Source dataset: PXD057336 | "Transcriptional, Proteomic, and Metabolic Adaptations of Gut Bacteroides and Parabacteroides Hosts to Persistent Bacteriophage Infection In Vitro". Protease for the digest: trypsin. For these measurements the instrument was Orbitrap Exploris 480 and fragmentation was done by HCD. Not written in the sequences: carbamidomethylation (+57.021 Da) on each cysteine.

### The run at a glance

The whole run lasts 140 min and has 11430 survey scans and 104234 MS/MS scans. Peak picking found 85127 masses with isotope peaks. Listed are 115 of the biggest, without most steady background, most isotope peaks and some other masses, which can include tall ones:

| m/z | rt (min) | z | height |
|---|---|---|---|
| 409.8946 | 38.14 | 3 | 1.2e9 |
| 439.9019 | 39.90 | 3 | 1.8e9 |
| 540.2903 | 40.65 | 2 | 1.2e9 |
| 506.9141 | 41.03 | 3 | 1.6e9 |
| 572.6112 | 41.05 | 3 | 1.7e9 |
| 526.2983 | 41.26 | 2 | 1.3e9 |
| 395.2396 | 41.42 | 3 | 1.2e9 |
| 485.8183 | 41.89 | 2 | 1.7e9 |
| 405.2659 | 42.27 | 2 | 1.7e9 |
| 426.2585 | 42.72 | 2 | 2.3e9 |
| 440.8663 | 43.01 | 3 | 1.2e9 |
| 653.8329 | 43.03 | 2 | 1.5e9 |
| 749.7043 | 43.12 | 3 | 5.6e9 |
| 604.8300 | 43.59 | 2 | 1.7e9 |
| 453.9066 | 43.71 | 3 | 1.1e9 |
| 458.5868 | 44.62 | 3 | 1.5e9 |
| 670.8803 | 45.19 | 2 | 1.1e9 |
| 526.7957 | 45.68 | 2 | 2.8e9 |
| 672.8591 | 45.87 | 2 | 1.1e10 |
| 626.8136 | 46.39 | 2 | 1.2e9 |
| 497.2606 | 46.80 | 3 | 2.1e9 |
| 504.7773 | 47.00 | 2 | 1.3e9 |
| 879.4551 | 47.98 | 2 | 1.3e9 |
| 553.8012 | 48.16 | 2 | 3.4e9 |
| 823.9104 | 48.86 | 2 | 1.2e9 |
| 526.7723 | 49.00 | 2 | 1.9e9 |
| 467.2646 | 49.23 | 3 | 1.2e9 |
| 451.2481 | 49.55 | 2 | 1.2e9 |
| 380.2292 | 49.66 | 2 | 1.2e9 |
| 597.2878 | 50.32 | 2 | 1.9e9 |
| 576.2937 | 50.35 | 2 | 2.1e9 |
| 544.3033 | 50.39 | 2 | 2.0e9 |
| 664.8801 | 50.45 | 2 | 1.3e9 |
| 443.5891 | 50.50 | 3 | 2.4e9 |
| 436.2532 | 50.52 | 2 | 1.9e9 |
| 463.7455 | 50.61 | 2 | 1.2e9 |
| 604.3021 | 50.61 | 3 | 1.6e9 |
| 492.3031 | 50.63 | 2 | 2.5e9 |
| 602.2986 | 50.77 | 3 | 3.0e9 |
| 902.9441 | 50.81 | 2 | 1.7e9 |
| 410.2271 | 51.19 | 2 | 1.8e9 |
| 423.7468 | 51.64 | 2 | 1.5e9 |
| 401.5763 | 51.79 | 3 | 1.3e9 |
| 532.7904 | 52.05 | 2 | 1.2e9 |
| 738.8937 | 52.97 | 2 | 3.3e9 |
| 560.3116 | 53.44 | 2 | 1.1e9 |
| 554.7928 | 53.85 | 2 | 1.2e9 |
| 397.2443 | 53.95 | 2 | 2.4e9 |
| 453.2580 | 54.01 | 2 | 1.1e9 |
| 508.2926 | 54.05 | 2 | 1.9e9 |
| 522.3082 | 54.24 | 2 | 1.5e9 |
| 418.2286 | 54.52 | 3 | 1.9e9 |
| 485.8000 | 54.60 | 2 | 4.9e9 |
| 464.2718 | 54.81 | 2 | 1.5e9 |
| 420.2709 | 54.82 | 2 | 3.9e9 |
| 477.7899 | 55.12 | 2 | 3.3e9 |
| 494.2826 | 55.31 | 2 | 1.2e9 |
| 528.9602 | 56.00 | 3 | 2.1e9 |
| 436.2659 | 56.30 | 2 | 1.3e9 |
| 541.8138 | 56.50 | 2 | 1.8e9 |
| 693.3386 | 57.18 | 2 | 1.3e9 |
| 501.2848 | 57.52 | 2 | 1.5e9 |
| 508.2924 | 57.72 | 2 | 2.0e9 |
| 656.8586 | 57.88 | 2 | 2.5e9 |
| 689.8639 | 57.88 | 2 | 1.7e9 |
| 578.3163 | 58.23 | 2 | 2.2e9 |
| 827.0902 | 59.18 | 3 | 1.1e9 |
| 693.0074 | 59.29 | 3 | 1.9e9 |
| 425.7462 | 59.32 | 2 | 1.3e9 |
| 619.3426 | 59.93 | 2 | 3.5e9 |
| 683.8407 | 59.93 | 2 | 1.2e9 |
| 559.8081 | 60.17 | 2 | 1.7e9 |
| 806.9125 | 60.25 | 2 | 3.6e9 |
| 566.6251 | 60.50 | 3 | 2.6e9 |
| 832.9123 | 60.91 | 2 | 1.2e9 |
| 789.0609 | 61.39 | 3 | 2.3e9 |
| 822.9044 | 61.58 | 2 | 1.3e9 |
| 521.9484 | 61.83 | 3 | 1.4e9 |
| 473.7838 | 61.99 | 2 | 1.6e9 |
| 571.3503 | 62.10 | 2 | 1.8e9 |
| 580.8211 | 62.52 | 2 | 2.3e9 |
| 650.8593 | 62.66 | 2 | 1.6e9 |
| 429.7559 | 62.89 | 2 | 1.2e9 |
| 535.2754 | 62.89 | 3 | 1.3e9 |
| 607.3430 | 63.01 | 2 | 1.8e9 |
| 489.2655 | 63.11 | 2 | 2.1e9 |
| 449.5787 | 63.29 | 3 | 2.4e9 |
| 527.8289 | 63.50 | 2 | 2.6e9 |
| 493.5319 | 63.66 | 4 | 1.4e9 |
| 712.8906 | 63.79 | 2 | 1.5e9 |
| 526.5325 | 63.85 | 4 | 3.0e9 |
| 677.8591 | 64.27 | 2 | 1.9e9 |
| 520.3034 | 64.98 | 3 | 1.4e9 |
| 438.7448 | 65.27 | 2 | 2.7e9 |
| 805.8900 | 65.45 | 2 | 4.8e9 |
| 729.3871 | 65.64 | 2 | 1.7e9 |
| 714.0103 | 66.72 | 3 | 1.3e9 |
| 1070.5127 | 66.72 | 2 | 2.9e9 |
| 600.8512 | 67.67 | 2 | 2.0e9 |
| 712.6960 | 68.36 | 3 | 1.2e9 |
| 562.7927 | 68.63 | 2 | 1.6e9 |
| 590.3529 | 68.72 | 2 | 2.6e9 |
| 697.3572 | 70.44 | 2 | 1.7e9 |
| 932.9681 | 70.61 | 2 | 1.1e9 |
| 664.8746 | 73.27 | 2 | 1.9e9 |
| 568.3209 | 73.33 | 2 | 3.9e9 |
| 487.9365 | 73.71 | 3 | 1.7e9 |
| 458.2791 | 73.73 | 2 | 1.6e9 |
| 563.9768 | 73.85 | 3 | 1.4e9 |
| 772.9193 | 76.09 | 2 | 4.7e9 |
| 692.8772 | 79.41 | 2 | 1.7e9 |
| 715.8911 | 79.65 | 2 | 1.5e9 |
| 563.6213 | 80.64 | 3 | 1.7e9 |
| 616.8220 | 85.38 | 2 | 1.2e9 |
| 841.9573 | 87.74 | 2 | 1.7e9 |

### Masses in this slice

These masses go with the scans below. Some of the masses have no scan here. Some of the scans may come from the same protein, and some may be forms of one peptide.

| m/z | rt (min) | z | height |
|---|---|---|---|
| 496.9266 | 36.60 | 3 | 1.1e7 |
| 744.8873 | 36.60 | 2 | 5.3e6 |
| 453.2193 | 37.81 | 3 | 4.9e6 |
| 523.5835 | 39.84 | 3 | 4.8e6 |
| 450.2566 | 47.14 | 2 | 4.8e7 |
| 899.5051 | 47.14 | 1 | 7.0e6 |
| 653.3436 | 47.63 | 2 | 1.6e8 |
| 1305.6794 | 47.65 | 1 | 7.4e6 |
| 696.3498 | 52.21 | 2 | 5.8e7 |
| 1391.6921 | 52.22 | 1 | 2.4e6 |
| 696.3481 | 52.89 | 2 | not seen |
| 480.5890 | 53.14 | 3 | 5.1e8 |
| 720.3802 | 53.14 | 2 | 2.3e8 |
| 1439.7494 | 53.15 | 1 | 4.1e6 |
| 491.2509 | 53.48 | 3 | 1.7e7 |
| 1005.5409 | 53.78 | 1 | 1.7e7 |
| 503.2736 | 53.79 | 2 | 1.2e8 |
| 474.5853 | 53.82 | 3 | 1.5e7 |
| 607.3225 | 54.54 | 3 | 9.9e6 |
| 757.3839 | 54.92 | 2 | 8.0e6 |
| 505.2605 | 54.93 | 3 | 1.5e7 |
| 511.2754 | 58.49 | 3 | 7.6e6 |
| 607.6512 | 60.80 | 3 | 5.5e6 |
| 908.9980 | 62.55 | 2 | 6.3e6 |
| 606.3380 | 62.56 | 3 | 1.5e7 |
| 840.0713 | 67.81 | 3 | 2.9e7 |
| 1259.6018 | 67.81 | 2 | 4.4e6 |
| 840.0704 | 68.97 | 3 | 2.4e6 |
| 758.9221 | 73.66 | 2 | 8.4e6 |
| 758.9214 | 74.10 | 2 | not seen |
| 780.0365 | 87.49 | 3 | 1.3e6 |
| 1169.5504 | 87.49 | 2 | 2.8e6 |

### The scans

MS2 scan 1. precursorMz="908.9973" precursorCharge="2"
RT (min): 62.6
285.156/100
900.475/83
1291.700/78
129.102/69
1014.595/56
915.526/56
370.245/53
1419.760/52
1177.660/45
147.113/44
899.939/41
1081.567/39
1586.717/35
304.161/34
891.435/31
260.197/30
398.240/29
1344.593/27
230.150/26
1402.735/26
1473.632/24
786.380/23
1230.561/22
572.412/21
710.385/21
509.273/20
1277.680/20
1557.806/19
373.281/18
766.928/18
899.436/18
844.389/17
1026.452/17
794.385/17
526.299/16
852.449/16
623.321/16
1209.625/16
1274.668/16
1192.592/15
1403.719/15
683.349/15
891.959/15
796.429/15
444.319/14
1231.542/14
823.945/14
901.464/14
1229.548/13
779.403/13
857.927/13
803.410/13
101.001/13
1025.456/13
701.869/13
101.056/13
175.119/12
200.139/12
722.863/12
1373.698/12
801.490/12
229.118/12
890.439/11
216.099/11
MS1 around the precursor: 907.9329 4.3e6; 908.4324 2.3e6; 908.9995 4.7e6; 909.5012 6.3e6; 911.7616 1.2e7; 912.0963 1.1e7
What each peak is: 147.11 y1 +K | 260.20 y2 +I | 373.28 y3 +L | 444.32 y4 +A | 572.41 y5 +K | 801.49 y7 +ND | 915.53 y8 +N | 1014.60 y9 +V | 1177.66 y10 +Y | 1291.70 y11 +N | 1419.76 y12 +Q | 710.39 y12²⁺ | 766.93 y13²⁺ +I | 823.95 y14²⁺ +N | 852.45 y15²⁺ +G | 285.16 b3 +LGN | 398.24 b4 +I | 526.30 b5 +Q | 803.41 b7 +NY | 722.86 b13²⁺ | 1557.81 b14 +L | 779.40 b14²⁺ | 129.10 y1-H2O | 1274.67 y11-NH3 | 1402.74 y12-NH3 | 701.87 y12-NH3²⁺ | 509.27 b5-NH3 | 623.32 b6-NH3 | 786.38 b7-NH3 | 370.25 a4 | 200.14 KA internal
Peptide call: LGNIQNYVNNDKALIK 0.99

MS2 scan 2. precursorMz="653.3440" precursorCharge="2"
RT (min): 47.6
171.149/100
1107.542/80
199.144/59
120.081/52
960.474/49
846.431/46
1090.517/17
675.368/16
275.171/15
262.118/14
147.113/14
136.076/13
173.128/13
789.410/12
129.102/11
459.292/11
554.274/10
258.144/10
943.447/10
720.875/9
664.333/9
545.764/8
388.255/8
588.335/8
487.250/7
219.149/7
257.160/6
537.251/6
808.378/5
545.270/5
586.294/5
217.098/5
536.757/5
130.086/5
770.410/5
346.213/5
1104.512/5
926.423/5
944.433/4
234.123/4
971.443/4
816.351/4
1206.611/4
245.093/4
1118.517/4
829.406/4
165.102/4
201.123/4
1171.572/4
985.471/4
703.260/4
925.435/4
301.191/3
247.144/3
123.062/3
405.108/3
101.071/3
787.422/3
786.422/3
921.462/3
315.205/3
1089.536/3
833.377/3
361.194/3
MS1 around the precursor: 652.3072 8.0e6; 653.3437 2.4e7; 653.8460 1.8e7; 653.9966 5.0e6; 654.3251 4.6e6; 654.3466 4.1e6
What each peak is: 147.11 y1 +K | 275.17 y2 +Q | 388.26 y3 +I | 459.29 y4 +A | 588.34 y5 +E | 675.37 y6 +S | 789.41 y7 +N | 846.43 y8 +G | 960.47 y9 +N | 1107.54 y10 +F | 554.27 y10²⁺ | 1206.61 y11 +V | 199.14 b2 +VV | 346.21 b3 +F | 129.10 y1-H2O | 130.09 y1-NH3 | 257.16 y2-H2O | 258.14 y2-NH3 | 829.41 y8-NH3 | 943.45 y9-NH3 | 1089.54 y10-H2O | 1090.52 y10-NH3 | 545.27 y10-H2O²⁺ | 545.76 y10-NH3²⁺ | 171.15 a2 | 219.15 VF-CO internal | 234.12 FN-CO internal | 247.14 VF internal | 262.12 FN internal | 101.07 imm(Q) | 120.08 imm(F)
Peptide call: VVFNGNSEAIQK 0.99

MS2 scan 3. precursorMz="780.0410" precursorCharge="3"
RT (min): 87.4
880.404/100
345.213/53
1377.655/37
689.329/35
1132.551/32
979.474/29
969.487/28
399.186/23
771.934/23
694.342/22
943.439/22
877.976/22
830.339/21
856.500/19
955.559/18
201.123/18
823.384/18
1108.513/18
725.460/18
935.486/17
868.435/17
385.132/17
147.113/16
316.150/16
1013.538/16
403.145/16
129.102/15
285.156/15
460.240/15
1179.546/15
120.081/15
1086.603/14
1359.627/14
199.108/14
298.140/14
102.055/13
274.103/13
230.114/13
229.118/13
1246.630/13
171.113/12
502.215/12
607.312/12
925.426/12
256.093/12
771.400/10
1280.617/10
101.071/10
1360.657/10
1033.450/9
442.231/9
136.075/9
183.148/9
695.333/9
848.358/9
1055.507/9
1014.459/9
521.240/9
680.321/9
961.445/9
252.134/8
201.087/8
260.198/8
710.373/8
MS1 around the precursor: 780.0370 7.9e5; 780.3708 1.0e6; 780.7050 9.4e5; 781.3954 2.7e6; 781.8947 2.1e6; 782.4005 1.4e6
What each peak is: 147.11 y1 +K | 345.21 y3 +PT | 460.24 y4 +D | 607.31 y5 +F | 694.34 y6 +S | 823.38 y7 +E | 880.40 y8 +G | 979.47 y9 +V | 1108.51 y10 +E | 1179.55 y11 +A | 1377.66 y13 +PT | 689.33 y13²⁺ | 274.10 b3 +DGT | 403.15 b4 +E | 502.22 b5 +V | 848.36 b9 | 961.45 b10 +L | 1359.63 b14 | 129.10 y1-H2O | 442.23 y4-H2O | 680.32 y13-H2O²⁺ | 256.09 b3-H2O | 385.13 b4-H2O | 943.44 b10-H2O | 171.11 PT-CO internal | 199.11 PT internal | 201.09 AE internal | 399.19 PTAE internal | 102.06 imm(E) | 120.08 imm(F)
Peptide call: DGTEVSSATLPTAEVGESFDPTK 0.90
Probable co-eluting peptide: DLSLYTSAGETYLK (2+, m/z 780.89): 229.12 b2 | 260.20 y2 | 316.15 b3 | 710.37 y6 | 868.44 y8 | 969.49 y9 | 1132.55 y10

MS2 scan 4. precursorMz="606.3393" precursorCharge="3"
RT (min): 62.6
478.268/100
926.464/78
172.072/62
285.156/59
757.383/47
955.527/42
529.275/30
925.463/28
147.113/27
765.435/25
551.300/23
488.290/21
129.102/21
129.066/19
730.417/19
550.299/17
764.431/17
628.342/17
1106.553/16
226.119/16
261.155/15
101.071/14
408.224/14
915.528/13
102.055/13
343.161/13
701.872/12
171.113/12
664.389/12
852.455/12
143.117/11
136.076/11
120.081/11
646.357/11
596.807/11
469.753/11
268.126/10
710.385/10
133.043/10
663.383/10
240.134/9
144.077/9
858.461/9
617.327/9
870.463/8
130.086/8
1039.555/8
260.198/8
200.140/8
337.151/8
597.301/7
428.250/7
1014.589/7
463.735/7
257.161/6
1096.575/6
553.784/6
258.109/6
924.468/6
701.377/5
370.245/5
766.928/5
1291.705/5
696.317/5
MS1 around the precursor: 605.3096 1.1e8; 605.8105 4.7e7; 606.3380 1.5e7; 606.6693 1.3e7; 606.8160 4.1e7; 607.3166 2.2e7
Same neutral mass as scan 1, in a different charge state and at about the same time. The peaks in common include scan 1's y1, y2, y8, y9, y11, y12²⁺, y13²⁺ and y15²⁺.
What each peak is: 147.11 y1 +K | 260.20 y2 +I | 915.53 y8 | 1014.59 y9 +V | 1291.71 y11 +NY | 646.36 y11²⁺ | 710.39 y12²⁺ +Q | 766.93 y13²⁺ +I | 852.46 y15²⁺ +GN | 171.11 b2 +LG | 285.16 b3 +N | 129.10 y1-H2O | 130.09 y1-NH3 | 701.38 y12-H2O²⁺ | 701.87 y12-NH3²⁺ | 268.13 b3-NH3 | 143.12 a2 | 257.16 a3 | 428.25 DKAL internal | 101.07 imm(Q) | 136.08 imm(Y)
Peptide call: LGNIQNYVNNDKALIK 0.90
Probable co-eluting peptide: NGLCTIAAFNK (2+, m/z 604.81): 172.07 b2 | 261.16 y2 | 408.22 y3 | 550.30 y5 | 663.38 y6 | 764.43 y7 | 924.47 y8

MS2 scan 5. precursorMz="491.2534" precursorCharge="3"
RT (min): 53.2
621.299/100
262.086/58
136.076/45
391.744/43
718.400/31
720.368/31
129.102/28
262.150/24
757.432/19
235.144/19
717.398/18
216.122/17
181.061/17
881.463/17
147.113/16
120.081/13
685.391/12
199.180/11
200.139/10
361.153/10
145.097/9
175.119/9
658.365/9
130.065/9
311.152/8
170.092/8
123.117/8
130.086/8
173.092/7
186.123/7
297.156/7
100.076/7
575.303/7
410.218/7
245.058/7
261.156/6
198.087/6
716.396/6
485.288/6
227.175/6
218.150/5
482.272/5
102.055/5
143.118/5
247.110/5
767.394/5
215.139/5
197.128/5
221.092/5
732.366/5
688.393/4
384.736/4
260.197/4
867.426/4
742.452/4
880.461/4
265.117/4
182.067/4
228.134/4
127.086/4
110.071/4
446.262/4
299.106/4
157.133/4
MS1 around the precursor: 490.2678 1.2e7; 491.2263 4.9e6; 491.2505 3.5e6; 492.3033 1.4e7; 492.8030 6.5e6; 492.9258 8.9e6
What each peak is: 147.11 y1 +K | 218.15 y2 +A | 145.10 y3²⁺ +A | 215.14 b2 +TI | 129.10 y1-H2O | 130.09 y1-NH3 | 200.14 y2-H2O | 197.13 b2-H2O | 102.06 imm(E)
Peptide call: TIVDEWNPDIAAK 0.35; ATNLTYDKW[Dioxidation]TVK 0.10
The evidence is split between these peptides.

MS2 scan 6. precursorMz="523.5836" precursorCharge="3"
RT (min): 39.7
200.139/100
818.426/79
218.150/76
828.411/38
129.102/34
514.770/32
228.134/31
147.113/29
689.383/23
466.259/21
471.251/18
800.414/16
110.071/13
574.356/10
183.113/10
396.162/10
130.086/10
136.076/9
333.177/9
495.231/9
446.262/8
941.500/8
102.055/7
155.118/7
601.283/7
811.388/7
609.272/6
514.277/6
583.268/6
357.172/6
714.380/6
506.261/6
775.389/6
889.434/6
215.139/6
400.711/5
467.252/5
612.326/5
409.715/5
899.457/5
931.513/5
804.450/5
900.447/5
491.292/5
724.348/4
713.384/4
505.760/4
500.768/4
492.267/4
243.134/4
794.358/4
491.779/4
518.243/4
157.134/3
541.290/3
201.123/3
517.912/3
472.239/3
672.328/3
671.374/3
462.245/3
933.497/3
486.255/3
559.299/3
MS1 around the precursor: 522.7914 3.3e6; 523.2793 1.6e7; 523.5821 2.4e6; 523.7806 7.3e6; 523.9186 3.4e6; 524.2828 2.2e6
What each peak is: 147.11 y1 +K | 541.29 y4 +HAW | 612.33 y5 +A | 775.39 y6 +Y | 889.43 y7 +N | 396.16 b4 | 495.23 b5 +V | 609.27 b6 +N | 794.36 b8 +AN | 583.27 b11²⁺ +YAH | 129.10 y1-H2O | 130.09 y1-NH3 | 517.91 parent-NH3³⁺ | 110.07 imm(H) | 136.08 imm(Y) | 518.24 parent-NH3³⁺ iso1
Peptide call: HSGNVNANYAHAWK 0.98
Probable co-eluting peptide: NLEDKLDAK (2+, m/z 523.28): 218.15 y2 | 228.13 b2 | 333.18 y3 | 446.26 y4 | 574.36 y5 | 689.38 y6 | 713.38 b6 | 818.43 y7 | 828.41 b7 | 931.51 y8

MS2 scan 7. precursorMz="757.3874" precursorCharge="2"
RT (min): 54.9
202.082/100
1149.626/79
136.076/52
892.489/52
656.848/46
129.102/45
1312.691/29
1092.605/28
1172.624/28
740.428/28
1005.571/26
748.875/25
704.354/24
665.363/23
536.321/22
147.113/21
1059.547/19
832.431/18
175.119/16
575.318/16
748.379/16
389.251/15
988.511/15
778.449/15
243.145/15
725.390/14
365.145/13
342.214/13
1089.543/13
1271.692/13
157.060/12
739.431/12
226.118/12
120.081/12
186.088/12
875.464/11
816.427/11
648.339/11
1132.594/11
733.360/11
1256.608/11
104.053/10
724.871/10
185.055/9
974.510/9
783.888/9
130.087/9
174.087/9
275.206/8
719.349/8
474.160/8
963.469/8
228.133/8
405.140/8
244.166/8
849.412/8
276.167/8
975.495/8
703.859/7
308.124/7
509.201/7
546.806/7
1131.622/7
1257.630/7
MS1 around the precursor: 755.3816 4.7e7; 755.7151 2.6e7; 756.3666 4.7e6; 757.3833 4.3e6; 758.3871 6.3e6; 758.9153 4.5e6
What each peak is: 147.11 y1 +K | 275.21 y2 +K | 389.25 y3 +N | 536.32 y4 +F | 665.36 y5 +E | 778.45 y6 +L | 892.49 y7 +N | 1005.57 y8 +I | 1092.61 y9 +S | 546.81 y9²⁺ | 1149.63 y10 +G | 575.32 y10²⁺ | 1312.69 y11 +Y | 656.85 y11²⁺ | 202.08 b2 +SN | 365.15 b3 +Y | 509.20 b5 +GS | 849.41 b8 +INL | 129.10 y1-H2O | 130.09 y1-NH3 | 648.34 y5-NH3 | 875.46 y7-NH3 | 1131.62 y10-H2O | 1132.59 y10-NH3 | 185.06 b2-NH3 | 405.14 b4-NH3 | 174.09 a2 | 748.38 parent-H2O²⁺ | 748.88 parent-NH3²⁺ | 228.13 IN internal | 243.15 NK internal | 308.12 YGS internal | 120.08 imm(F) | 136.08 imm(Y)
Peptide call: SNYGSINLEFNKK 0.99
Probable co-eluting peptide: SNREVFVMNTDGTGNQQITR (3+, m/z 756.37): 175.12 y1 | 276.17 y2 | 733.36 b6 | 816.43 y7 | 832.43 b7 | 963.47 b8

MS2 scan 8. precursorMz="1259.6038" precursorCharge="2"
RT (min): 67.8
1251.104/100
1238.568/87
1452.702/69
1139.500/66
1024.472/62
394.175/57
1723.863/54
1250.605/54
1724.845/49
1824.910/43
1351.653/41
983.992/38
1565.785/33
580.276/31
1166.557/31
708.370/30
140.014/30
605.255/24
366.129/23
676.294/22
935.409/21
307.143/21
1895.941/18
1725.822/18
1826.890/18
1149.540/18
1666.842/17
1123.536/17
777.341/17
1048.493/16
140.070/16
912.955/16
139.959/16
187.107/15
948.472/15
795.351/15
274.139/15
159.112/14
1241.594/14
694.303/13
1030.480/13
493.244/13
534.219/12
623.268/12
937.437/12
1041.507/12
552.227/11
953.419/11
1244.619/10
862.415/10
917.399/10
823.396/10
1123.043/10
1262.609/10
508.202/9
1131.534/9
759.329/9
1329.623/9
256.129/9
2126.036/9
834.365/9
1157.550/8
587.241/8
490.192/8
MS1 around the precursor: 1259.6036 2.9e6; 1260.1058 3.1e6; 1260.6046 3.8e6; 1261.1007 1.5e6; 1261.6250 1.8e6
What each peak is: 307.14 y2 +CK | 394.18 y3 +S | 493.24 y4 +V | 580.28 y5 +S | 708.37 y6 +K | 823.40 y7 +D | 937.44 y8 +N | 1024.47 y9 +S | 1139.50 y10 +D | 1238.57 y11 +V | 1351.65 y12 +I | 1452.70 y13 +T | 1565.79 y14 +L | 1666.84 y15 +T | 1723.86 y16 +G | 1824.91 y17 +T | 912.96 y17²⁺ | 1895.94 y18 +A | 948.47 y18²⁺ | 983.99 y19²⁺ +A | 1041.51 y20²⁺ +D | 1123.04 y21²⁺ +Y | 1166.56 y22²⁺ +S | 187.11 b2 +SV | 274.14 b3 +S | 552.23 b5 +YD | 623.27 b6 +A | 694.30 b7 +A | 795.35 b8 +T | 953.42 b10 +GT | 1157.55 y22-H2O²⁺ | 256.13 b3-H2O | 534.22 b5-H2O | 605.26 b6-H2O | 676.29 b7-H2O | 777.34 b8-H2O | 834.37 b9-H2O | 935.41 b10-H2O | 1048.49 b11-H2O | 1149.54 b12-H2O | 159.11 a2 | 1250.61 parent-H2O²⁺ | 366.13 SYD internal | 1123.54 y21²⁺ iso1 | 1251.10 parent-H2O²⁺ iso1
Peptide call: SVSYDAATGTLTIVDSNDKSVSCK 0.99

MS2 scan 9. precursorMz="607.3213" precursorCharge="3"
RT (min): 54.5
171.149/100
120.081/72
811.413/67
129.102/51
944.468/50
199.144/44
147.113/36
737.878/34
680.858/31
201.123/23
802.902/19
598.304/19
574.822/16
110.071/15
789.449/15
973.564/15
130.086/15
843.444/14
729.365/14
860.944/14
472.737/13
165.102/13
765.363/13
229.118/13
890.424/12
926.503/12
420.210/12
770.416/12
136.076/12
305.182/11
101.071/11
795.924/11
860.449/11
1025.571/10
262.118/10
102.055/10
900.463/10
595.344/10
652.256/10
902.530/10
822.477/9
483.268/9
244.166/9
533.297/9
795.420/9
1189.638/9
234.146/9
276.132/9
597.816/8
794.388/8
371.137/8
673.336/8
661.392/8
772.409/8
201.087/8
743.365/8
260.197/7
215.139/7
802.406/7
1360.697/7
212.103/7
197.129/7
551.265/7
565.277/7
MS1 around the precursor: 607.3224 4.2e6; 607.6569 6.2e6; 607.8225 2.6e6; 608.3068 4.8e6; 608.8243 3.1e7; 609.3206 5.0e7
Against scan 2, the neutral mass is about 514.27 Da heavier. Shared peaks include scan 2's b2 and y1. Moved by the same mass: that scan's y2 to 789.45 (y7 here), y3 to 902.53 (y8 here), y4 to 973.56 (y9 here), y6 to 1189.64 (y11 here), y8 to 1360.70 (y13 here).
What each peak is: 147.11 y1 +K | 234.15 y2 +S | 305.18 y3 +A | 420.21 y4 +D | 533.30 y5 +I | 661.39 y6 +K | 789.45 y7 +Q | 902.53 y8 +I | 973.56 y9 +A | 1189.64 y11 +SE | 1360.70 y13 +GN | 680.86 y13²⁺ | 737.88 y14²⁺ +N | 811.41 y15²⁺ +F | 860.94 y16²⁺ +V | 199.14 b2 +VV | 129.10 y1-H2O | 130.09 y1-NH3 | 772.41 y7-NH3 | 729.37 y14-NH3²⁺ | 802.41 y15-H2O²⁺ | 802.90 y15-NH3²⁺ | 171.15 a2 | 201.09 EA internal | 201.12 ID-CO internal | 229.12 ID internal | 262.12 FN internal | 101.07 imm(Q) | 102.06 imm(E) | 120.08 imm(F)
Peptide call: VVFNGNSEAIQKIDASK 0.99

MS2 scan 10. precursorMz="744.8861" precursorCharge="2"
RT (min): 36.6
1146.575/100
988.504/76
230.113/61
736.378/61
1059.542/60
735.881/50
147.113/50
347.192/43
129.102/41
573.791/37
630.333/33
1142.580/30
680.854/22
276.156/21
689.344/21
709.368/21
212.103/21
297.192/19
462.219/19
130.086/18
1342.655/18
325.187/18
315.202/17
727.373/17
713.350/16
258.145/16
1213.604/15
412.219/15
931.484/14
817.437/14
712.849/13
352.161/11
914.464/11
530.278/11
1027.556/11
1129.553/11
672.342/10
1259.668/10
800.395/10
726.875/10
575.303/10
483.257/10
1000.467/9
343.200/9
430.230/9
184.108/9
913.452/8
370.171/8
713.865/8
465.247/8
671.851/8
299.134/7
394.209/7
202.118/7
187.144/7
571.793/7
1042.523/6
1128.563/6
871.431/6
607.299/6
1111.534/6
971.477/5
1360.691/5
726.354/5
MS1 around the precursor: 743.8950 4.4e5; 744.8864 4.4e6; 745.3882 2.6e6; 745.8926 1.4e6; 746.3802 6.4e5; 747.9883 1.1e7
What each peak is: 147.11 y1 +K | 276.16 y2 +E | 347.19 y3 +A | 462.22 y4 +D | 575.30 y5 +L | 689.34 y6 +N | 817.44 y7 +K | 931.48 y8 +N | 988.50 y9 +G | 1059.54 y10 +A | 530.28 y10²⁺ | 1146.58 y11 +S | 573.79 y11²⁺ | 1259.67 y12 +L | 630.33 y12²⁺ | 1360.69 y13 +T | 680.85 y13²⁺ | 709.37 y14²⁺ +G | 230.11 b3 +AGT | 343.20 b4 +L | 430.23 b5 +S | 914.46 b10 | 1027.56 b11 +L | 1142.58 b12 +D | 571.79 b12²⁺ | 1213.60 b13 +A | 1342.66 b14 +E | 129.10 y1-H2O | 130.09 y1-NH3 | 258.15 y2-H2O | 971.48 y9-NH3 | 1042.52 y10-NH3 | 1128.56 y11-H2O | 1129.55 y11-NH3 | 671.85 y13-H2O²⁺ | 212.10 b3-H2O | 325.19 b4-H2O | 412.22 b5-H2O | 483.26 b6-H2O | 202.12 a3 | 315.20 a4 | 735.88 parent-H2O²⁺ | 736.38 parent-NH3²⁺
Peptide call: AGTLSAGNKNLDAEK 0.99

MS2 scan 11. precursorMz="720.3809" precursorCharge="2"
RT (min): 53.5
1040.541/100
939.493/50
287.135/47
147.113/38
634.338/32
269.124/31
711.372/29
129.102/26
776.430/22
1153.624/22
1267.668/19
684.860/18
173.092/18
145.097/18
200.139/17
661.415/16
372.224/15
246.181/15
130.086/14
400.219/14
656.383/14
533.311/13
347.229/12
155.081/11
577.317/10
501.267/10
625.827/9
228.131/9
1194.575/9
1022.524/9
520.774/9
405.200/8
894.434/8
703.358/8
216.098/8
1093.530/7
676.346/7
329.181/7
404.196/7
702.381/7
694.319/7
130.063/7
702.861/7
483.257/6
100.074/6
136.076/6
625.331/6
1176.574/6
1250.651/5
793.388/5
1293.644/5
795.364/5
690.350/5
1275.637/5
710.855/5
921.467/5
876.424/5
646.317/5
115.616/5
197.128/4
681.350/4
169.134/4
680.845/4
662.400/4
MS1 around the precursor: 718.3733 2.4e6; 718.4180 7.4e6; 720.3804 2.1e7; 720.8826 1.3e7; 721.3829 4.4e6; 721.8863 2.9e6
What each peak is: 147.11 y1 +K | 246.18 y2 +V | 347.23 y3 +T | 533.31 y4 +W | 776.43 y6 +DK | 939.49 y7 +Y | 1040.54 y8 +T | 520.77 y8²⁺ | 1153.62 y9 +L | 577.32 y9²⁺ | 1267.67 y10 +N | 634.34 y10²⁺ | 684.86 y11²⁺ +T | 173.09 b2 +AT | 287.14 b3 +N | 400.22 b4 +L | 501.27 b5 +T | 1093.53 b9 | 1194.58 b10 +T | 1293.64 b11 +V | 129.10 y1-H2O | 130.09 y1-NH3 | 1022.52 y8-H2O | 1250.65 y10-NH3 | 625.33 y10-H2O²⁺ | 625.83 y10-NH3²⁺ | 676.35 y11-NH3²⁺ | 155.08 b2-H2O | 269.12 b3-H2O | 483.26 b5-H2O | 646.32 b6-H2O | 1176.57 b10-H2O | 1275.64 b11-H2O | 145.10 a2 | 372.22 a4 | 711.37 parent-H2O²⁺ | 216.10 TN internal | 329.18 TNL internal | 136.08 imm(Y)
Peptide call: ATNLTYDKWTVK 0.99

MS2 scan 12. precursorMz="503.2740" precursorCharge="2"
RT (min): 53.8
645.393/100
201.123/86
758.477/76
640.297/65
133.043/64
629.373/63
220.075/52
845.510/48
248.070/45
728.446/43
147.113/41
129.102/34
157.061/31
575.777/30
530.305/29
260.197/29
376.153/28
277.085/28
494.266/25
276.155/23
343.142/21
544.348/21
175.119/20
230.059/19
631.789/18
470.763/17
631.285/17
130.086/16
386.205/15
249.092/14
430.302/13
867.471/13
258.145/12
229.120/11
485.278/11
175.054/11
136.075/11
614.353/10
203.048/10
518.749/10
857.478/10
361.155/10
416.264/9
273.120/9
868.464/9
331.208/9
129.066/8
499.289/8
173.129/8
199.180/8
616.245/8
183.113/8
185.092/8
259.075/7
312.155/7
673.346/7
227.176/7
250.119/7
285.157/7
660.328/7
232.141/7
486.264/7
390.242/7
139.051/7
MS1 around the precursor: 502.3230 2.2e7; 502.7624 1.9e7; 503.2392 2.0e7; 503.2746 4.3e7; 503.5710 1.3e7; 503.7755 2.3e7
What each peak is: 147.11 y1 +K | 260.20 y2 +L | 430.30 y4 +GI | 544.35 y5 +N | 645.39 y6 +T | 758.48 y7 +I | 845.51 y8 +S | 248.07 b2 +CS | 361.16 b3 +I | 129.10 y1-H2O | 130.09 y1-NH3 | 230.06 b2-H2O | 343.14 b3-H2O | 616.25 b6-NH3 | 133.04 a1 | 220.08 a2 | 494.27 parent-H2O²⁺ | 173.13 SI-CO internal | 183.11 SI-H2O internal | 199.18 IL-CO internal | 201.12 SI internal | 227.18 IL internal | 273.12 TNG internal | 285.16 NGI internal | 386.21 ITNG internal
Peptide call: CSITNGILK 0.99
Probable co-eluting peptide: M[Oxidation]EVVNALGR (2+, m/z 502.76): 175.12 y1 | 232.14 y2 | 277.09 b2 | 376.15 b3 | 416.26 y4 | 530.31 y5 | 629.37 y6 | 728.45 y7 | 857.48 y8

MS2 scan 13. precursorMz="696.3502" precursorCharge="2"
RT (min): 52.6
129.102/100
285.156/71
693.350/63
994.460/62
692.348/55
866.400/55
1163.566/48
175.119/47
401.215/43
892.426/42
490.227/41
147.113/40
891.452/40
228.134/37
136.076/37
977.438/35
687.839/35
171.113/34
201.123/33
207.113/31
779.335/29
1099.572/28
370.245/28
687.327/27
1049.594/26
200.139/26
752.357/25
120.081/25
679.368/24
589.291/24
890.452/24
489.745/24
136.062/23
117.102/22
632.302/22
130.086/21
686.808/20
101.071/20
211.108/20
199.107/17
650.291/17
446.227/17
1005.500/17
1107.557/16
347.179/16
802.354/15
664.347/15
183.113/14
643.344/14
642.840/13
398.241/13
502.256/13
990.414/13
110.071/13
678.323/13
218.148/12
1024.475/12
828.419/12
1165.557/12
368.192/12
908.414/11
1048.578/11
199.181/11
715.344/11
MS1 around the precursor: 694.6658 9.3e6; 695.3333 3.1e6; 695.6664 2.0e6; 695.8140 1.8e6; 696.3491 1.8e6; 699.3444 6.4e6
Against scan 1, this peptide measures about 425.29 Da lighter. The peaks in common include scan 1's b3, b4 and y1. Shifted by that mass: that scan's y8 to 490.23 (y4 here), y9 to 589.29 (y5 here), y10 to 752.36 (y6 here), y11 to 866.40 (y7 here), y12 to 994.46 (y8 here).
What each peak is: 147.11 y1 +K | 490.23 y4 +NND | 589.29 y5 +V | 752.36 y6 +Y | 866.40 y7 +N | 994.46 y8 +Q | 171.11 b2 +LG | 285.16 b3 +N | 398.24 b4 +I | 129.10 y1-H2O | 130.09 y1-NH3 | 977.44 y8-NH3 | 370.25 a4 | 687.84 parent-NH3²⁺ | 101.07 imm(Q) | 136.08 imm(Y)
Peptide call: LGNIQNYVNNDK 0.99

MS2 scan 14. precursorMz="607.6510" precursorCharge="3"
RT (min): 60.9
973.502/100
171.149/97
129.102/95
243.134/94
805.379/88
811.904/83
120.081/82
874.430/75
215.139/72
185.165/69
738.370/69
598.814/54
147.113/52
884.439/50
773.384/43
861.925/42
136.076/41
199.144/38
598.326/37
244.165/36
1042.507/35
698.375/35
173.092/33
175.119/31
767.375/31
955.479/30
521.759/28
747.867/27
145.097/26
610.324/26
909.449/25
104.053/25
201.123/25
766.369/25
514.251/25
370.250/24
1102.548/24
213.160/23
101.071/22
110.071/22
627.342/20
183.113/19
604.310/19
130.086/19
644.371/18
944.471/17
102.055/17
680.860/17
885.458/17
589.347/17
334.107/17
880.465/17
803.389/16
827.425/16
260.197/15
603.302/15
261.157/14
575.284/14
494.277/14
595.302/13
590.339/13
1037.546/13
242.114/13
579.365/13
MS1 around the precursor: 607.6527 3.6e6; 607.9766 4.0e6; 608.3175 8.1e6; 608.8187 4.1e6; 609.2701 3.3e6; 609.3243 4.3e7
Relative to scan 9, the neutral mass is about 0.99 Da heavier. Recurring here: that scan's b2, y1 and y13²⁺. Shifted by that mass, divided by the ion's charge: that scan's y14²⁺ to 738.37, y15²⁺ to 811.90.
What each peak is: 147.11 y1 +K | 680.86 y13²⁺ | 738.37 y14²⁺ +N[Deamidated] | 811.90 y15²⁺ +F | 199.14 b2 +VV | 129.10 y1-H2O | 130.09 y1-NH3 | 803.39 y15-NH3²⁺ | 171.15 a2 | 101.07 imm(Q) | 102.06 imm(E) | 120.08 imm(F)
Peptide call: VVFN[Deamidated]GNSEAIQKIDASK 0.80

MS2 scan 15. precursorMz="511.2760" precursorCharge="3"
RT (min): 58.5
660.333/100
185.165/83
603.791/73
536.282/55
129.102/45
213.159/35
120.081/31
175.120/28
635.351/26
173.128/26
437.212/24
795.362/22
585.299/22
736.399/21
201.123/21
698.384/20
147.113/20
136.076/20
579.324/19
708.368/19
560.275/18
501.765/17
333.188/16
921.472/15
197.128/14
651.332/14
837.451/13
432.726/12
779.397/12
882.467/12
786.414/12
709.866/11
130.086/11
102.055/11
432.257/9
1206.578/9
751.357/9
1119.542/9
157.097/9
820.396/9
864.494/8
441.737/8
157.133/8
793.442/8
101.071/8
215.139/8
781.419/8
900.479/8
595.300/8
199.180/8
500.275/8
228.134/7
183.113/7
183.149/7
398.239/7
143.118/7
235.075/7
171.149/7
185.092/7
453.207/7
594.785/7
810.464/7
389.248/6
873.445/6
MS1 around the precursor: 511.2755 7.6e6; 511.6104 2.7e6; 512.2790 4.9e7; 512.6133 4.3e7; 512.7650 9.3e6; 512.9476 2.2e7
What each peak is: 175.12 y1 +R | 333.19 y3 +GT | 432.26 y4 +V | 579.32 y5 +F | 708.37 y6 +E | 1119.54 y10 | 560.28 y10²⁺ | 1206.58 y11 +S | 603.79 y11²⁺ | 660.33 y12²⁺ +L | 709.87 y13²⁺ +V | 213.16 b2 +LV | 594.79 y11-H2O²⁺ | 651.33 y12-H2O²⁺ | 185.17 a2 | 129.10 VG-CO internal | 157.10 VG internal | 173.13 LS-CO internal | 183.11 LS-H2O internal | 201.12 LS internal | 102.06 imm(E) | 120.08 imm(F)
Peptide call: LVLSAD[Dehydrated]DKEFVGTR 0.45; LVLSADD[Dehydrated]KEFVGTR 0.45
The fragments leave the site open.

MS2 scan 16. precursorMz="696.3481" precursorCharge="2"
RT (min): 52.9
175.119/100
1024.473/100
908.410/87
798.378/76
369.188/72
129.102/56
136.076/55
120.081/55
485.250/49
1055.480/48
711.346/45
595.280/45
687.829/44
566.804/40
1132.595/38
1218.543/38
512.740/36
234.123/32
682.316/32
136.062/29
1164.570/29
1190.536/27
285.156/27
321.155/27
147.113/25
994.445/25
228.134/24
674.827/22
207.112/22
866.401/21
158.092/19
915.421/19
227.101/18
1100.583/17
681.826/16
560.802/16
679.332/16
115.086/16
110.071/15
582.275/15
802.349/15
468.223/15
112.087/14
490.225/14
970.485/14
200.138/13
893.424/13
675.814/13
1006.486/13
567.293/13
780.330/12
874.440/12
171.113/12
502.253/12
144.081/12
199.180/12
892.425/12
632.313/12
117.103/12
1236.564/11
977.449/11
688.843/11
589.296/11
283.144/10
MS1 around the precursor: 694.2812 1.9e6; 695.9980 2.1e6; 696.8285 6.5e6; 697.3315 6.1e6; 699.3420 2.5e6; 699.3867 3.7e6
The same precursor as scan 13 and at about the same time. Shared peaks include that scan's b2, b3, y1, y4, y5 and y7.
What each peak is: 147.11 y1 +K | 490.23 y4 +NND | 589.30 y5 +V | 866.40 y7 +NY | 171.11 b2 +LG | 285.16 b3 +N | 129.10 y1-H2O | 687.83 parent-NH3²⁺ | 136.08 imm(Y)
Peptide call: LGNIQNYVNNDK 0.90

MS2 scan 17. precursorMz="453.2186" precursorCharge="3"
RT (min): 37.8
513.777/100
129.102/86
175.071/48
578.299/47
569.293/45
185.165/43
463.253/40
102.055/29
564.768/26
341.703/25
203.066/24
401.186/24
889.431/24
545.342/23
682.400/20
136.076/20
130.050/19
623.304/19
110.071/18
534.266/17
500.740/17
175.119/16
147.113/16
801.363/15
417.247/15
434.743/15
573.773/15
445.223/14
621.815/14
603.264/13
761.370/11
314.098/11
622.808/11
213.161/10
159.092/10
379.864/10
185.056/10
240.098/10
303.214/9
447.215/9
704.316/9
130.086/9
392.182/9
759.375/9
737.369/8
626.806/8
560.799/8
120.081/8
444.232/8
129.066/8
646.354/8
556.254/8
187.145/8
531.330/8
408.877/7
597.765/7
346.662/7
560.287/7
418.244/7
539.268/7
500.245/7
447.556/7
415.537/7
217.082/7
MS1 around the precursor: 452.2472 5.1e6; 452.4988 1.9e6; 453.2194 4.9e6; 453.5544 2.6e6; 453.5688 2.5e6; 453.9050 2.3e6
What each peak is: 175.12 y1 +R | 417.25 y3 +IE | 545.34 y4 +K | 682.40 y5 +H | 341.70 y5²⁺ | 434.74 y6²⁺ +W | 463.25 y7²⁺ +G | 513.78 y8²⁺ +T | 578.30 y9²⁺ +E | 621.82 y10²⁺ +S | 203.07 b2 +DS | 569.29 y9-H2O²⁺ | 185.06 b2-H2O | 314.10 b3-H2O | 175.07 a2 | 447.22 parent-H2O³⁺ | 217.08 SE internal | 102.06 imm(E) | 110.07 imm(H) | 159.09 imm(W)
Peptide call: DSETGWHKIER 0.90

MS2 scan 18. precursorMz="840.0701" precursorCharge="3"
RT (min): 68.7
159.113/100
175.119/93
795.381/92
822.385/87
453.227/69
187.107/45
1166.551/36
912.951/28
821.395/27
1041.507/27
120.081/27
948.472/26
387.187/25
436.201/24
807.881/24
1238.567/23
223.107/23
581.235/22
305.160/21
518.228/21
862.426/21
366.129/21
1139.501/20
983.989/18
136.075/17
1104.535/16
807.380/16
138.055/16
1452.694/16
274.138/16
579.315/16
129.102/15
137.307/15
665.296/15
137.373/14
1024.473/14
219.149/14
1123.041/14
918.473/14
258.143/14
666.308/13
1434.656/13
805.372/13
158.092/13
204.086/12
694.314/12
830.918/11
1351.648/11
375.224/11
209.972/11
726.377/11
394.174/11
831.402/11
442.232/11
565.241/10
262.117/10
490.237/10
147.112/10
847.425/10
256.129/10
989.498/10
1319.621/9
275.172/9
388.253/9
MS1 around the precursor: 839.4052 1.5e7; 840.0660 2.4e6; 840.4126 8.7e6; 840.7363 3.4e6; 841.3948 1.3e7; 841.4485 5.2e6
Same neutral mass as scan 8, at another charge. The peaks in common include that scan's y12, y13, y17²⁺, y18²⁺, y19²⁺, y20²⁺, y21²⁺ and y22²⁺.
What each peak is: 147.11 y1 +K | 394.17 y3 +SC | 1024.47 y9 | 1139.50 y10 +D | 1238.57 y11 +V | 1351.65 y12 +I | 1452.69 y13 +T | 862.43 y16²⁺ +GTL | 912.95 y17²⁺ +T | 948.47 y18²⁺ +A | 983.99 y19²⁺ +A | 1041.51 y20²⁺ +D | 1123.04 y21²⁺ +Y | 1166.55 y22²⁺ +S | 187.11 b2 +SV | 274.14 b3 +S | 129.10 y1-H2O | 256.13 b3-H2O | 159.11 a2 | 366.13 SYD internal | 136.08 imm(Y)
Peptide call: SVSYDAATGTLTIVDSNDKSVSCK 0.99
Probable co-eluting peptide: VFDSQDAACEGILAGK (2+, m/z 840.90): 275.17 y3 | 388.25 y4 | 918.47 y9 | 1104.54 y11 | 1319.62 y13 | 1434.66 y14

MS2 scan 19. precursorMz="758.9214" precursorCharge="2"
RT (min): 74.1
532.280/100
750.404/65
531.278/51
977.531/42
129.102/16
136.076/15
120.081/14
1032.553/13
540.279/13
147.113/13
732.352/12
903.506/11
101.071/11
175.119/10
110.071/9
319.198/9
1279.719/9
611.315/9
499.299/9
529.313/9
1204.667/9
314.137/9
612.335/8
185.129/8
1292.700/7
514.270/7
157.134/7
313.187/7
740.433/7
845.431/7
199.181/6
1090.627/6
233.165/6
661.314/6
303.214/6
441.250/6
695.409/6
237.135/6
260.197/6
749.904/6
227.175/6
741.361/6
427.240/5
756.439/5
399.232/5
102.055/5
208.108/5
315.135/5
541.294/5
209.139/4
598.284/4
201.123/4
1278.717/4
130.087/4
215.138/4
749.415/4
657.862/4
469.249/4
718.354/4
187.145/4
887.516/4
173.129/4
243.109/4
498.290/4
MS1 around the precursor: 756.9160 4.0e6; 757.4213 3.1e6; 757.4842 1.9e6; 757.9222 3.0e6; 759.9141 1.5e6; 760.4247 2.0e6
What each peak is: 147.11 y1 +K | 260.20 y2 +I | 977.53 y8 | 1204.67 y10 +NL | 185.13 b2 +IA | 313.19 b3 +Q | 129.10 y1-H2O | 130.09 y1-NH3 | 749.42 y6-NH3 | 657.86 y11-H2O²⁺ | 157.13 a2 | 750.40 parent-NH3²⁺ | 101.07 imm(Q) | 102.06 imm(E) | 136.08 imm(Y)
Peptide call: IAQNLPNYTIEIK 0.99

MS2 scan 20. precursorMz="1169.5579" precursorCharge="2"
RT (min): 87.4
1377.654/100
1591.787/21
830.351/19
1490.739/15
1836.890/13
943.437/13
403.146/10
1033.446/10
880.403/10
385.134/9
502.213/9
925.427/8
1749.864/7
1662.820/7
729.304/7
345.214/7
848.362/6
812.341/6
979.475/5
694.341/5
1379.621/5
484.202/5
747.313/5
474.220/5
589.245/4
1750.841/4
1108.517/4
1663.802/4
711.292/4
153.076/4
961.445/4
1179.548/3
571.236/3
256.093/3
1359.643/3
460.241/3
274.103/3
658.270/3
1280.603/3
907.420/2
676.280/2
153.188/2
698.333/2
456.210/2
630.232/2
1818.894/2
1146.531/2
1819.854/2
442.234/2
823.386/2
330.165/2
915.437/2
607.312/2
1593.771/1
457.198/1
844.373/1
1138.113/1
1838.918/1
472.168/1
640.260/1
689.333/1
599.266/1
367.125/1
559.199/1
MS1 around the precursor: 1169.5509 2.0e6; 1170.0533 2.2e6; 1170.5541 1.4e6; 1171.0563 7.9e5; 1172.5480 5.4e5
The same neutral mass as scan 3, in a different charge state and at about the same time. The peaks in common include that scan's y6, y7, y8, y9, y10, y11, y13 and y13²⁺.
What each peak is: 345.21 y3 +PTK | 460.24 y4 +D | 607.31 y5 +F | 694.34 y6 +S | 823.39 y7 +E | 880.40 y8 +G | 979.48 y9 +V | 1108.52 y10 +E | 1179.55 y11 +A | 1280.60 y12 +T | 1377.65 y13 +P | 689.33 y13²⁺ | 1490.74 y14 +L | 1591.79 y15 +T | 1662.82 y16 +A | 1749.86 y17 +S | 1836.89 y18 +S | 274.10 b3 +DGT | 403.15 b4 +E | 502.21 b5 +V | 589.25 b6 +S | 676.28 b7 +S | 747.31 b8 +A | 848.36 b9 +T | 961.45 b10 +L | 442.23 y4-H2O | 1818.89 y18-H2O | 1819.85 y18-NH3 | 256.09 b3-H2O | 385.13 b4-H2O | 484.20 b5-H2O | 571.24 b6-H2O | 658.27 b7-H2O | 729.30 b8-H2O | 830.35 b9-H2O | 943.44 b10-H2O | 474.22 a5 | 330.17 TEV internal
Peptide call: DGTEVSSATLPTAEVGESFDPTK 0.90

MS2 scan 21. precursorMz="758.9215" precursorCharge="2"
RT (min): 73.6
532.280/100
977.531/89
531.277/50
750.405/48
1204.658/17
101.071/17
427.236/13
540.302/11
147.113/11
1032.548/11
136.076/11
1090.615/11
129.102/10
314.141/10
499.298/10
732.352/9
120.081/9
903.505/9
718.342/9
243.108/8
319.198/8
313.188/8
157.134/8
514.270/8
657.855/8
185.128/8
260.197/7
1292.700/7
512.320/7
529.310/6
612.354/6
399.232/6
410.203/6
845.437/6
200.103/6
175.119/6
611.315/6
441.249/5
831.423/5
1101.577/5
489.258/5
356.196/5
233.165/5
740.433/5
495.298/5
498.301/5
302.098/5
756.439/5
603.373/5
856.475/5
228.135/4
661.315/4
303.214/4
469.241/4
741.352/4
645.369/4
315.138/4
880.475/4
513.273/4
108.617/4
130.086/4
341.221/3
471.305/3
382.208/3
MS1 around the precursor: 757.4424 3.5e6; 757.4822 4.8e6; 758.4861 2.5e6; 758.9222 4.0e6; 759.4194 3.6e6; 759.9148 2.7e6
Same precursor as scan 19 and at about the same time. Recurring here: that scan's b2, b3, y1, y2, y8 and y10.
What each peak is: 147.11 y1 +K | 260.20 y2 +I | 603.37 y5 +TIE | 880.48 y7 +NY | 977.53 y8 +P | 1090.62 y9 +L | 1204.66 y10 +N | 185.13 b2 +IA | 313.19 b3 +Q | 129.10 y1-H2O | 130.09 y1-NH3 | 657.86 y11-H2O²⁺ | 410.20 b4-NH3 | 157.13 a2 | 750.41 parent-NH3²⁺ | 718.34 PNYTIE internal | 101.07 imm(Q) | 136.08 imm(Y)
Peptide call: IAQNLPNYTIEIK 0.99

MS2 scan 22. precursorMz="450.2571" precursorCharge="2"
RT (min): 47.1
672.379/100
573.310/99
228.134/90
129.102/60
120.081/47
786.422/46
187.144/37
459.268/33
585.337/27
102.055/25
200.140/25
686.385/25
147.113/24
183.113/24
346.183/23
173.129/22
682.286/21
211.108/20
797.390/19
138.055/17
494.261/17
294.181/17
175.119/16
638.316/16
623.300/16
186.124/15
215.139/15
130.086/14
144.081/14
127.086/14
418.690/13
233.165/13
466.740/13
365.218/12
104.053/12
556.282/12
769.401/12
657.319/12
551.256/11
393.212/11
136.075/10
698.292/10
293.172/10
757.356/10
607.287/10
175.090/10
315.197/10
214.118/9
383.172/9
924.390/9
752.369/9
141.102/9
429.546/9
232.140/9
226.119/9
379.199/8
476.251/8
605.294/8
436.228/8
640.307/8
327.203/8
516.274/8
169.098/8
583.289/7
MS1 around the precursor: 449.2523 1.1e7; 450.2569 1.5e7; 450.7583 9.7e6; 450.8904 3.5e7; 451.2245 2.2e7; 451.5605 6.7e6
What each peak is: 175.12 y1 +R | 232.14 y2 +G | 346.18 y3 +N | 459.27 y4 +L | 573.31 y5 +N | 672.38 y6 +V | 786.42 y7 +N | 228.13 b2 +LN | 327.20 b3 +V | 556.28 y5-NH3 | 769.40 y7-NH3 | 211.11 b2-NH3 | 200.14 a2
Peptide call: LNVNLNGR 0.99
Probable co-eluting peptide: ANKLDDAEEAFK (3+, m/z 450.89): 147.11 y1 | 294.18 y2 | 365.22 y3 | 494.26 y4 | 623.30 y5 | 657.32 b6 | 924.39 y8

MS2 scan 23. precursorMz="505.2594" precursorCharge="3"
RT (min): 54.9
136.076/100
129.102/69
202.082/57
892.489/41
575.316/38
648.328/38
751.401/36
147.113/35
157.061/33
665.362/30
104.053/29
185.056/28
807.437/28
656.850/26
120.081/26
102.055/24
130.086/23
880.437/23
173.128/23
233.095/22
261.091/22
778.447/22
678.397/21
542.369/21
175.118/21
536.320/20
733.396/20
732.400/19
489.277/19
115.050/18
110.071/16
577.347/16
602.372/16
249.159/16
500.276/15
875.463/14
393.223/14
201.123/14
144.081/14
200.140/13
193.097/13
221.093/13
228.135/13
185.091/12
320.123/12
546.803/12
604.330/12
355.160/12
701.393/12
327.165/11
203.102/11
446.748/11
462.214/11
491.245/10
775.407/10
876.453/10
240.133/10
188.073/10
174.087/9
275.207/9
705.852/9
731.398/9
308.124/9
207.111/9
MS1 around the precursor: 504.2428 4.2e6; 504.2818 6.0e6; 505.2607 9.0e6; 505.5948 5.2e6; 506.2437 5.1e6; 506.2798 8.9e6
The same neutral mass as scan 7, in a different charge state and at about the same time. Recurring here: scan 7's y2, y4, y5, y6, y7, y9²⁺, y10²⁺ and y11²⁺.
What each peak is: 147.11 y1 +K | 275.21 y2 +K | 536.32 y4 +FN | 665.36 y5 +E | 778.45 y6 +L | 892.49 y7 +N | 446.75 y7²⁺ | 546.80 y9²⁺ +SI | 575.32 y10²⁺ +G | 656.85 y11²⁺ +Y | 202.08 b2 +SN | 129.10 y1-H2O | 130.09 y1-NH3 | 875.46 y7-NH3 | 185.06 b2-NH3 | 174.09 a2 | 173.13 SI-CO internal | 193.10 YG-CO internal | 200.14 IN-CO internal | 201.12 SI internal | 221.09 YG internal | 228.14 IN internal | 308.12 YGS internal | 102.06 imm(E) | 120.08 imm(F) | 136.08 imm(Y)
Peptide call: SNYGSINLEFNKK 0.99
Probable co-eluting peptide: MEFLTNEK (2+, m/z 506.24): 261.09 b2 | 491.25 y4 | 604.33 y5 | 751.40 y6 | 880.44 y7

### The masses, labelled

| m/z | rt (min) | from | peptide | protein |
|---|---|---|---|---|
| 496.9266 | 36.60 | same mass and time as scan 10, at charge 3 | AGTLSAGNKNLDAEK | TonB-dependent receptor (A0A3E4KT93) |
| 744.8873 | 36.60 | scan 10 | AGTLSAGNKNLDAEK | TonB-dependent receptor (A0A3E4KT93) |
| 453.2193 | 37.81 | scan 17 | DSETGWHKIER | TonB-dependent receptor (A0A3E4KT93) |
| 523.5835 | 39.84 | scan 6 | HSGNVNANYAHAWK | TonB-dependent receptor (A0A3E4KT93) |
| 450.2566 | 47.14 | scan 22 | LNVNLNGR | TonB-dependent receptor (A0A3E4KT93) |
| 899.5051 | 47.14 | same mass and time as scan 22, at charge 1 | LNVNLNGR | TonB-dependent receptor (A0A3E4KT93) |
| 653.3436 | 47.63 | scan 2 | VVFNGNSEAIQK | DUF4988 domain-containing protein (A0A412P9Z9) |
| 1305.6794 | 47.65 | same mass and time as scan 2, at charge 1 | VVFNGNSEAIQK | DUF4988 domain-containing protein (A0A412P9Z9) |
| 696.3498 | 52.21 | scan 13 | LGNIQNYVNNDK | TonB-dependent receptor (A0A3E4KT93) |
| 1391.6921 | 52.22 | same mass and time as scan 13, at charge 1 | LGNIQNYVNNDK | TonB-dependent receptor (A0A3E4KT93) |
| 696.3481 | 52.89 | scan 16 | LGNIQNYVNNDK | TonB-dependent receptor (A0A3E4KT93) |
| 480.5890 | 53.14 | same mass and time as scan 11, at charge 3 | ATNLTYDKWTVK | DUF4988 domain-containing protein (A0A412P9Z9) |
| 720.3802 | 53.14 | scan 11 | ATNLTYDKWTVK | DUF4988 domain-containing protein (A0A412P9Z9) |
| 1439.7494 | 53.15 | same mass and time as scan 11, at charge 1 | ATNLTYDKWTVK | DUF4988 domain-containing protein (A0A412P9Z9) |
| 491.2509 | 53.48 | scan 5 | TIVDEWNPDIAAK (only a guess) | - |
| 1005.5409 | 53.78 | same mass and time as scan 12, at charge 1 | CSITNGILK | DUF4988 domain-containing protein (A0A412P9Z9) |
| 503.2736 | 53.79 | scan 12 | CSITNGILK | DUF4988 domain-containing protein (A0A412P9Z9) |
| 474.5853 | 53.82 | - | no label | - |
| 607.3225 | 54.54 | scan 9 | VVFNGNSEAIQKIDASK | DUF4988 domain-containing protein (A0A412P9Z9) |
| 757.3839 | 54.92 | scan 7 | SNYGSINLEFNKK | TonB-dependent receptor (A0A3E4KT93) |
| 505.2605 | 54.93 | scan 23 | SNYGSINLEFNKK | TonB-dependent receptor (A0A3E4KT93) |
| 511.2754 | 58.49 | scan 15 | LVLSAD[Dehydrated]DKEFVGTR (site uncertain) | DUF4988 domain-containing protein (A0A412P9Z9) |
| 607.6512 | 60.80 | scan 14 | VVFN[Deamidated]GNSEAIQKIDASK (uncertain) | DUF4988 domain-containing protein (A0A412P9Z9), if the peptide is right |
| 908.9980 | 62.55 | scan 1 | LGNIQNYVNNDKALIK | TonB-dependent receptor (A0A3E4KT93) |
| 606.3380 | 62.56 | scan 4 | LGNIQNYVNNDKALIK | TonB-dependent receptor (A0A3E4KT93) |
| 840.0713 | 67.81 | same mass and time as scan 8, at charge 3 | SVSYDAATGTLTIVDSNDKSVSCK | DUF4988 domain-containing protein (A0A412P9Z9) |
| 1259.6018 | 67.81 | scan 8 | SVSYDAATGTLTIVDSNDKSVSCK | DUF4988 domain-containing protein (A0A412P9Z9) |
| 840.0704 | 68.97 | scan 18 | SVSYDAATGTLTIVDSNDKSVSCK | DUF4988 domain-containing protein (A0A412P9Z9) |
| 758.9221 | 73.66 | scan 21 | IAQNLPNYTIEIK | DUF4988 domain-containing protein (A0A412P9Z9) |
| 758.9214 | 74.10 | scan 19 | IAQNLPNYTIEIK | DUF4988 domain-containing protein (A0A412P9Z9) |
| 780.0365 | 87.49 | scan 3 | DGTEVSSATLPTAEVGESFDPTK | DUF4988 domain-containing protein (A0A412P9Z9) |
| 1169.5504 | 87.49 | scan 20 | DGTEVSSATLPTAEVGESFDPTK | DUF4988 domain-containing protein (A0A412P9Z9) |

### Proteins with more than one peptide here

- Scans 1, 4, 6, 7, 10, 13, 16, 17, 22 and 23: 7 peptides of TonB-dependent receptor (DWX27_09475, A0A3E4KT93, Bacteroides intestinalis). These scans cover residues 439-466, 515-530, 559-569, 573-586 and 590-597 of its 680 residues.
- Scans 2, 3, 8, 9, 11, 12, 15, 18, 19, 20 and 21: 8 peptides of DUF4988 domain-containing protein (DWX27_08200, A0A412P9Z9, Bacteroides intestinalis). These scans cover residues 60-96, 105-127, 204-215, 261-274 and 288-313 of its 963 residues. Scan 14 may belong here too.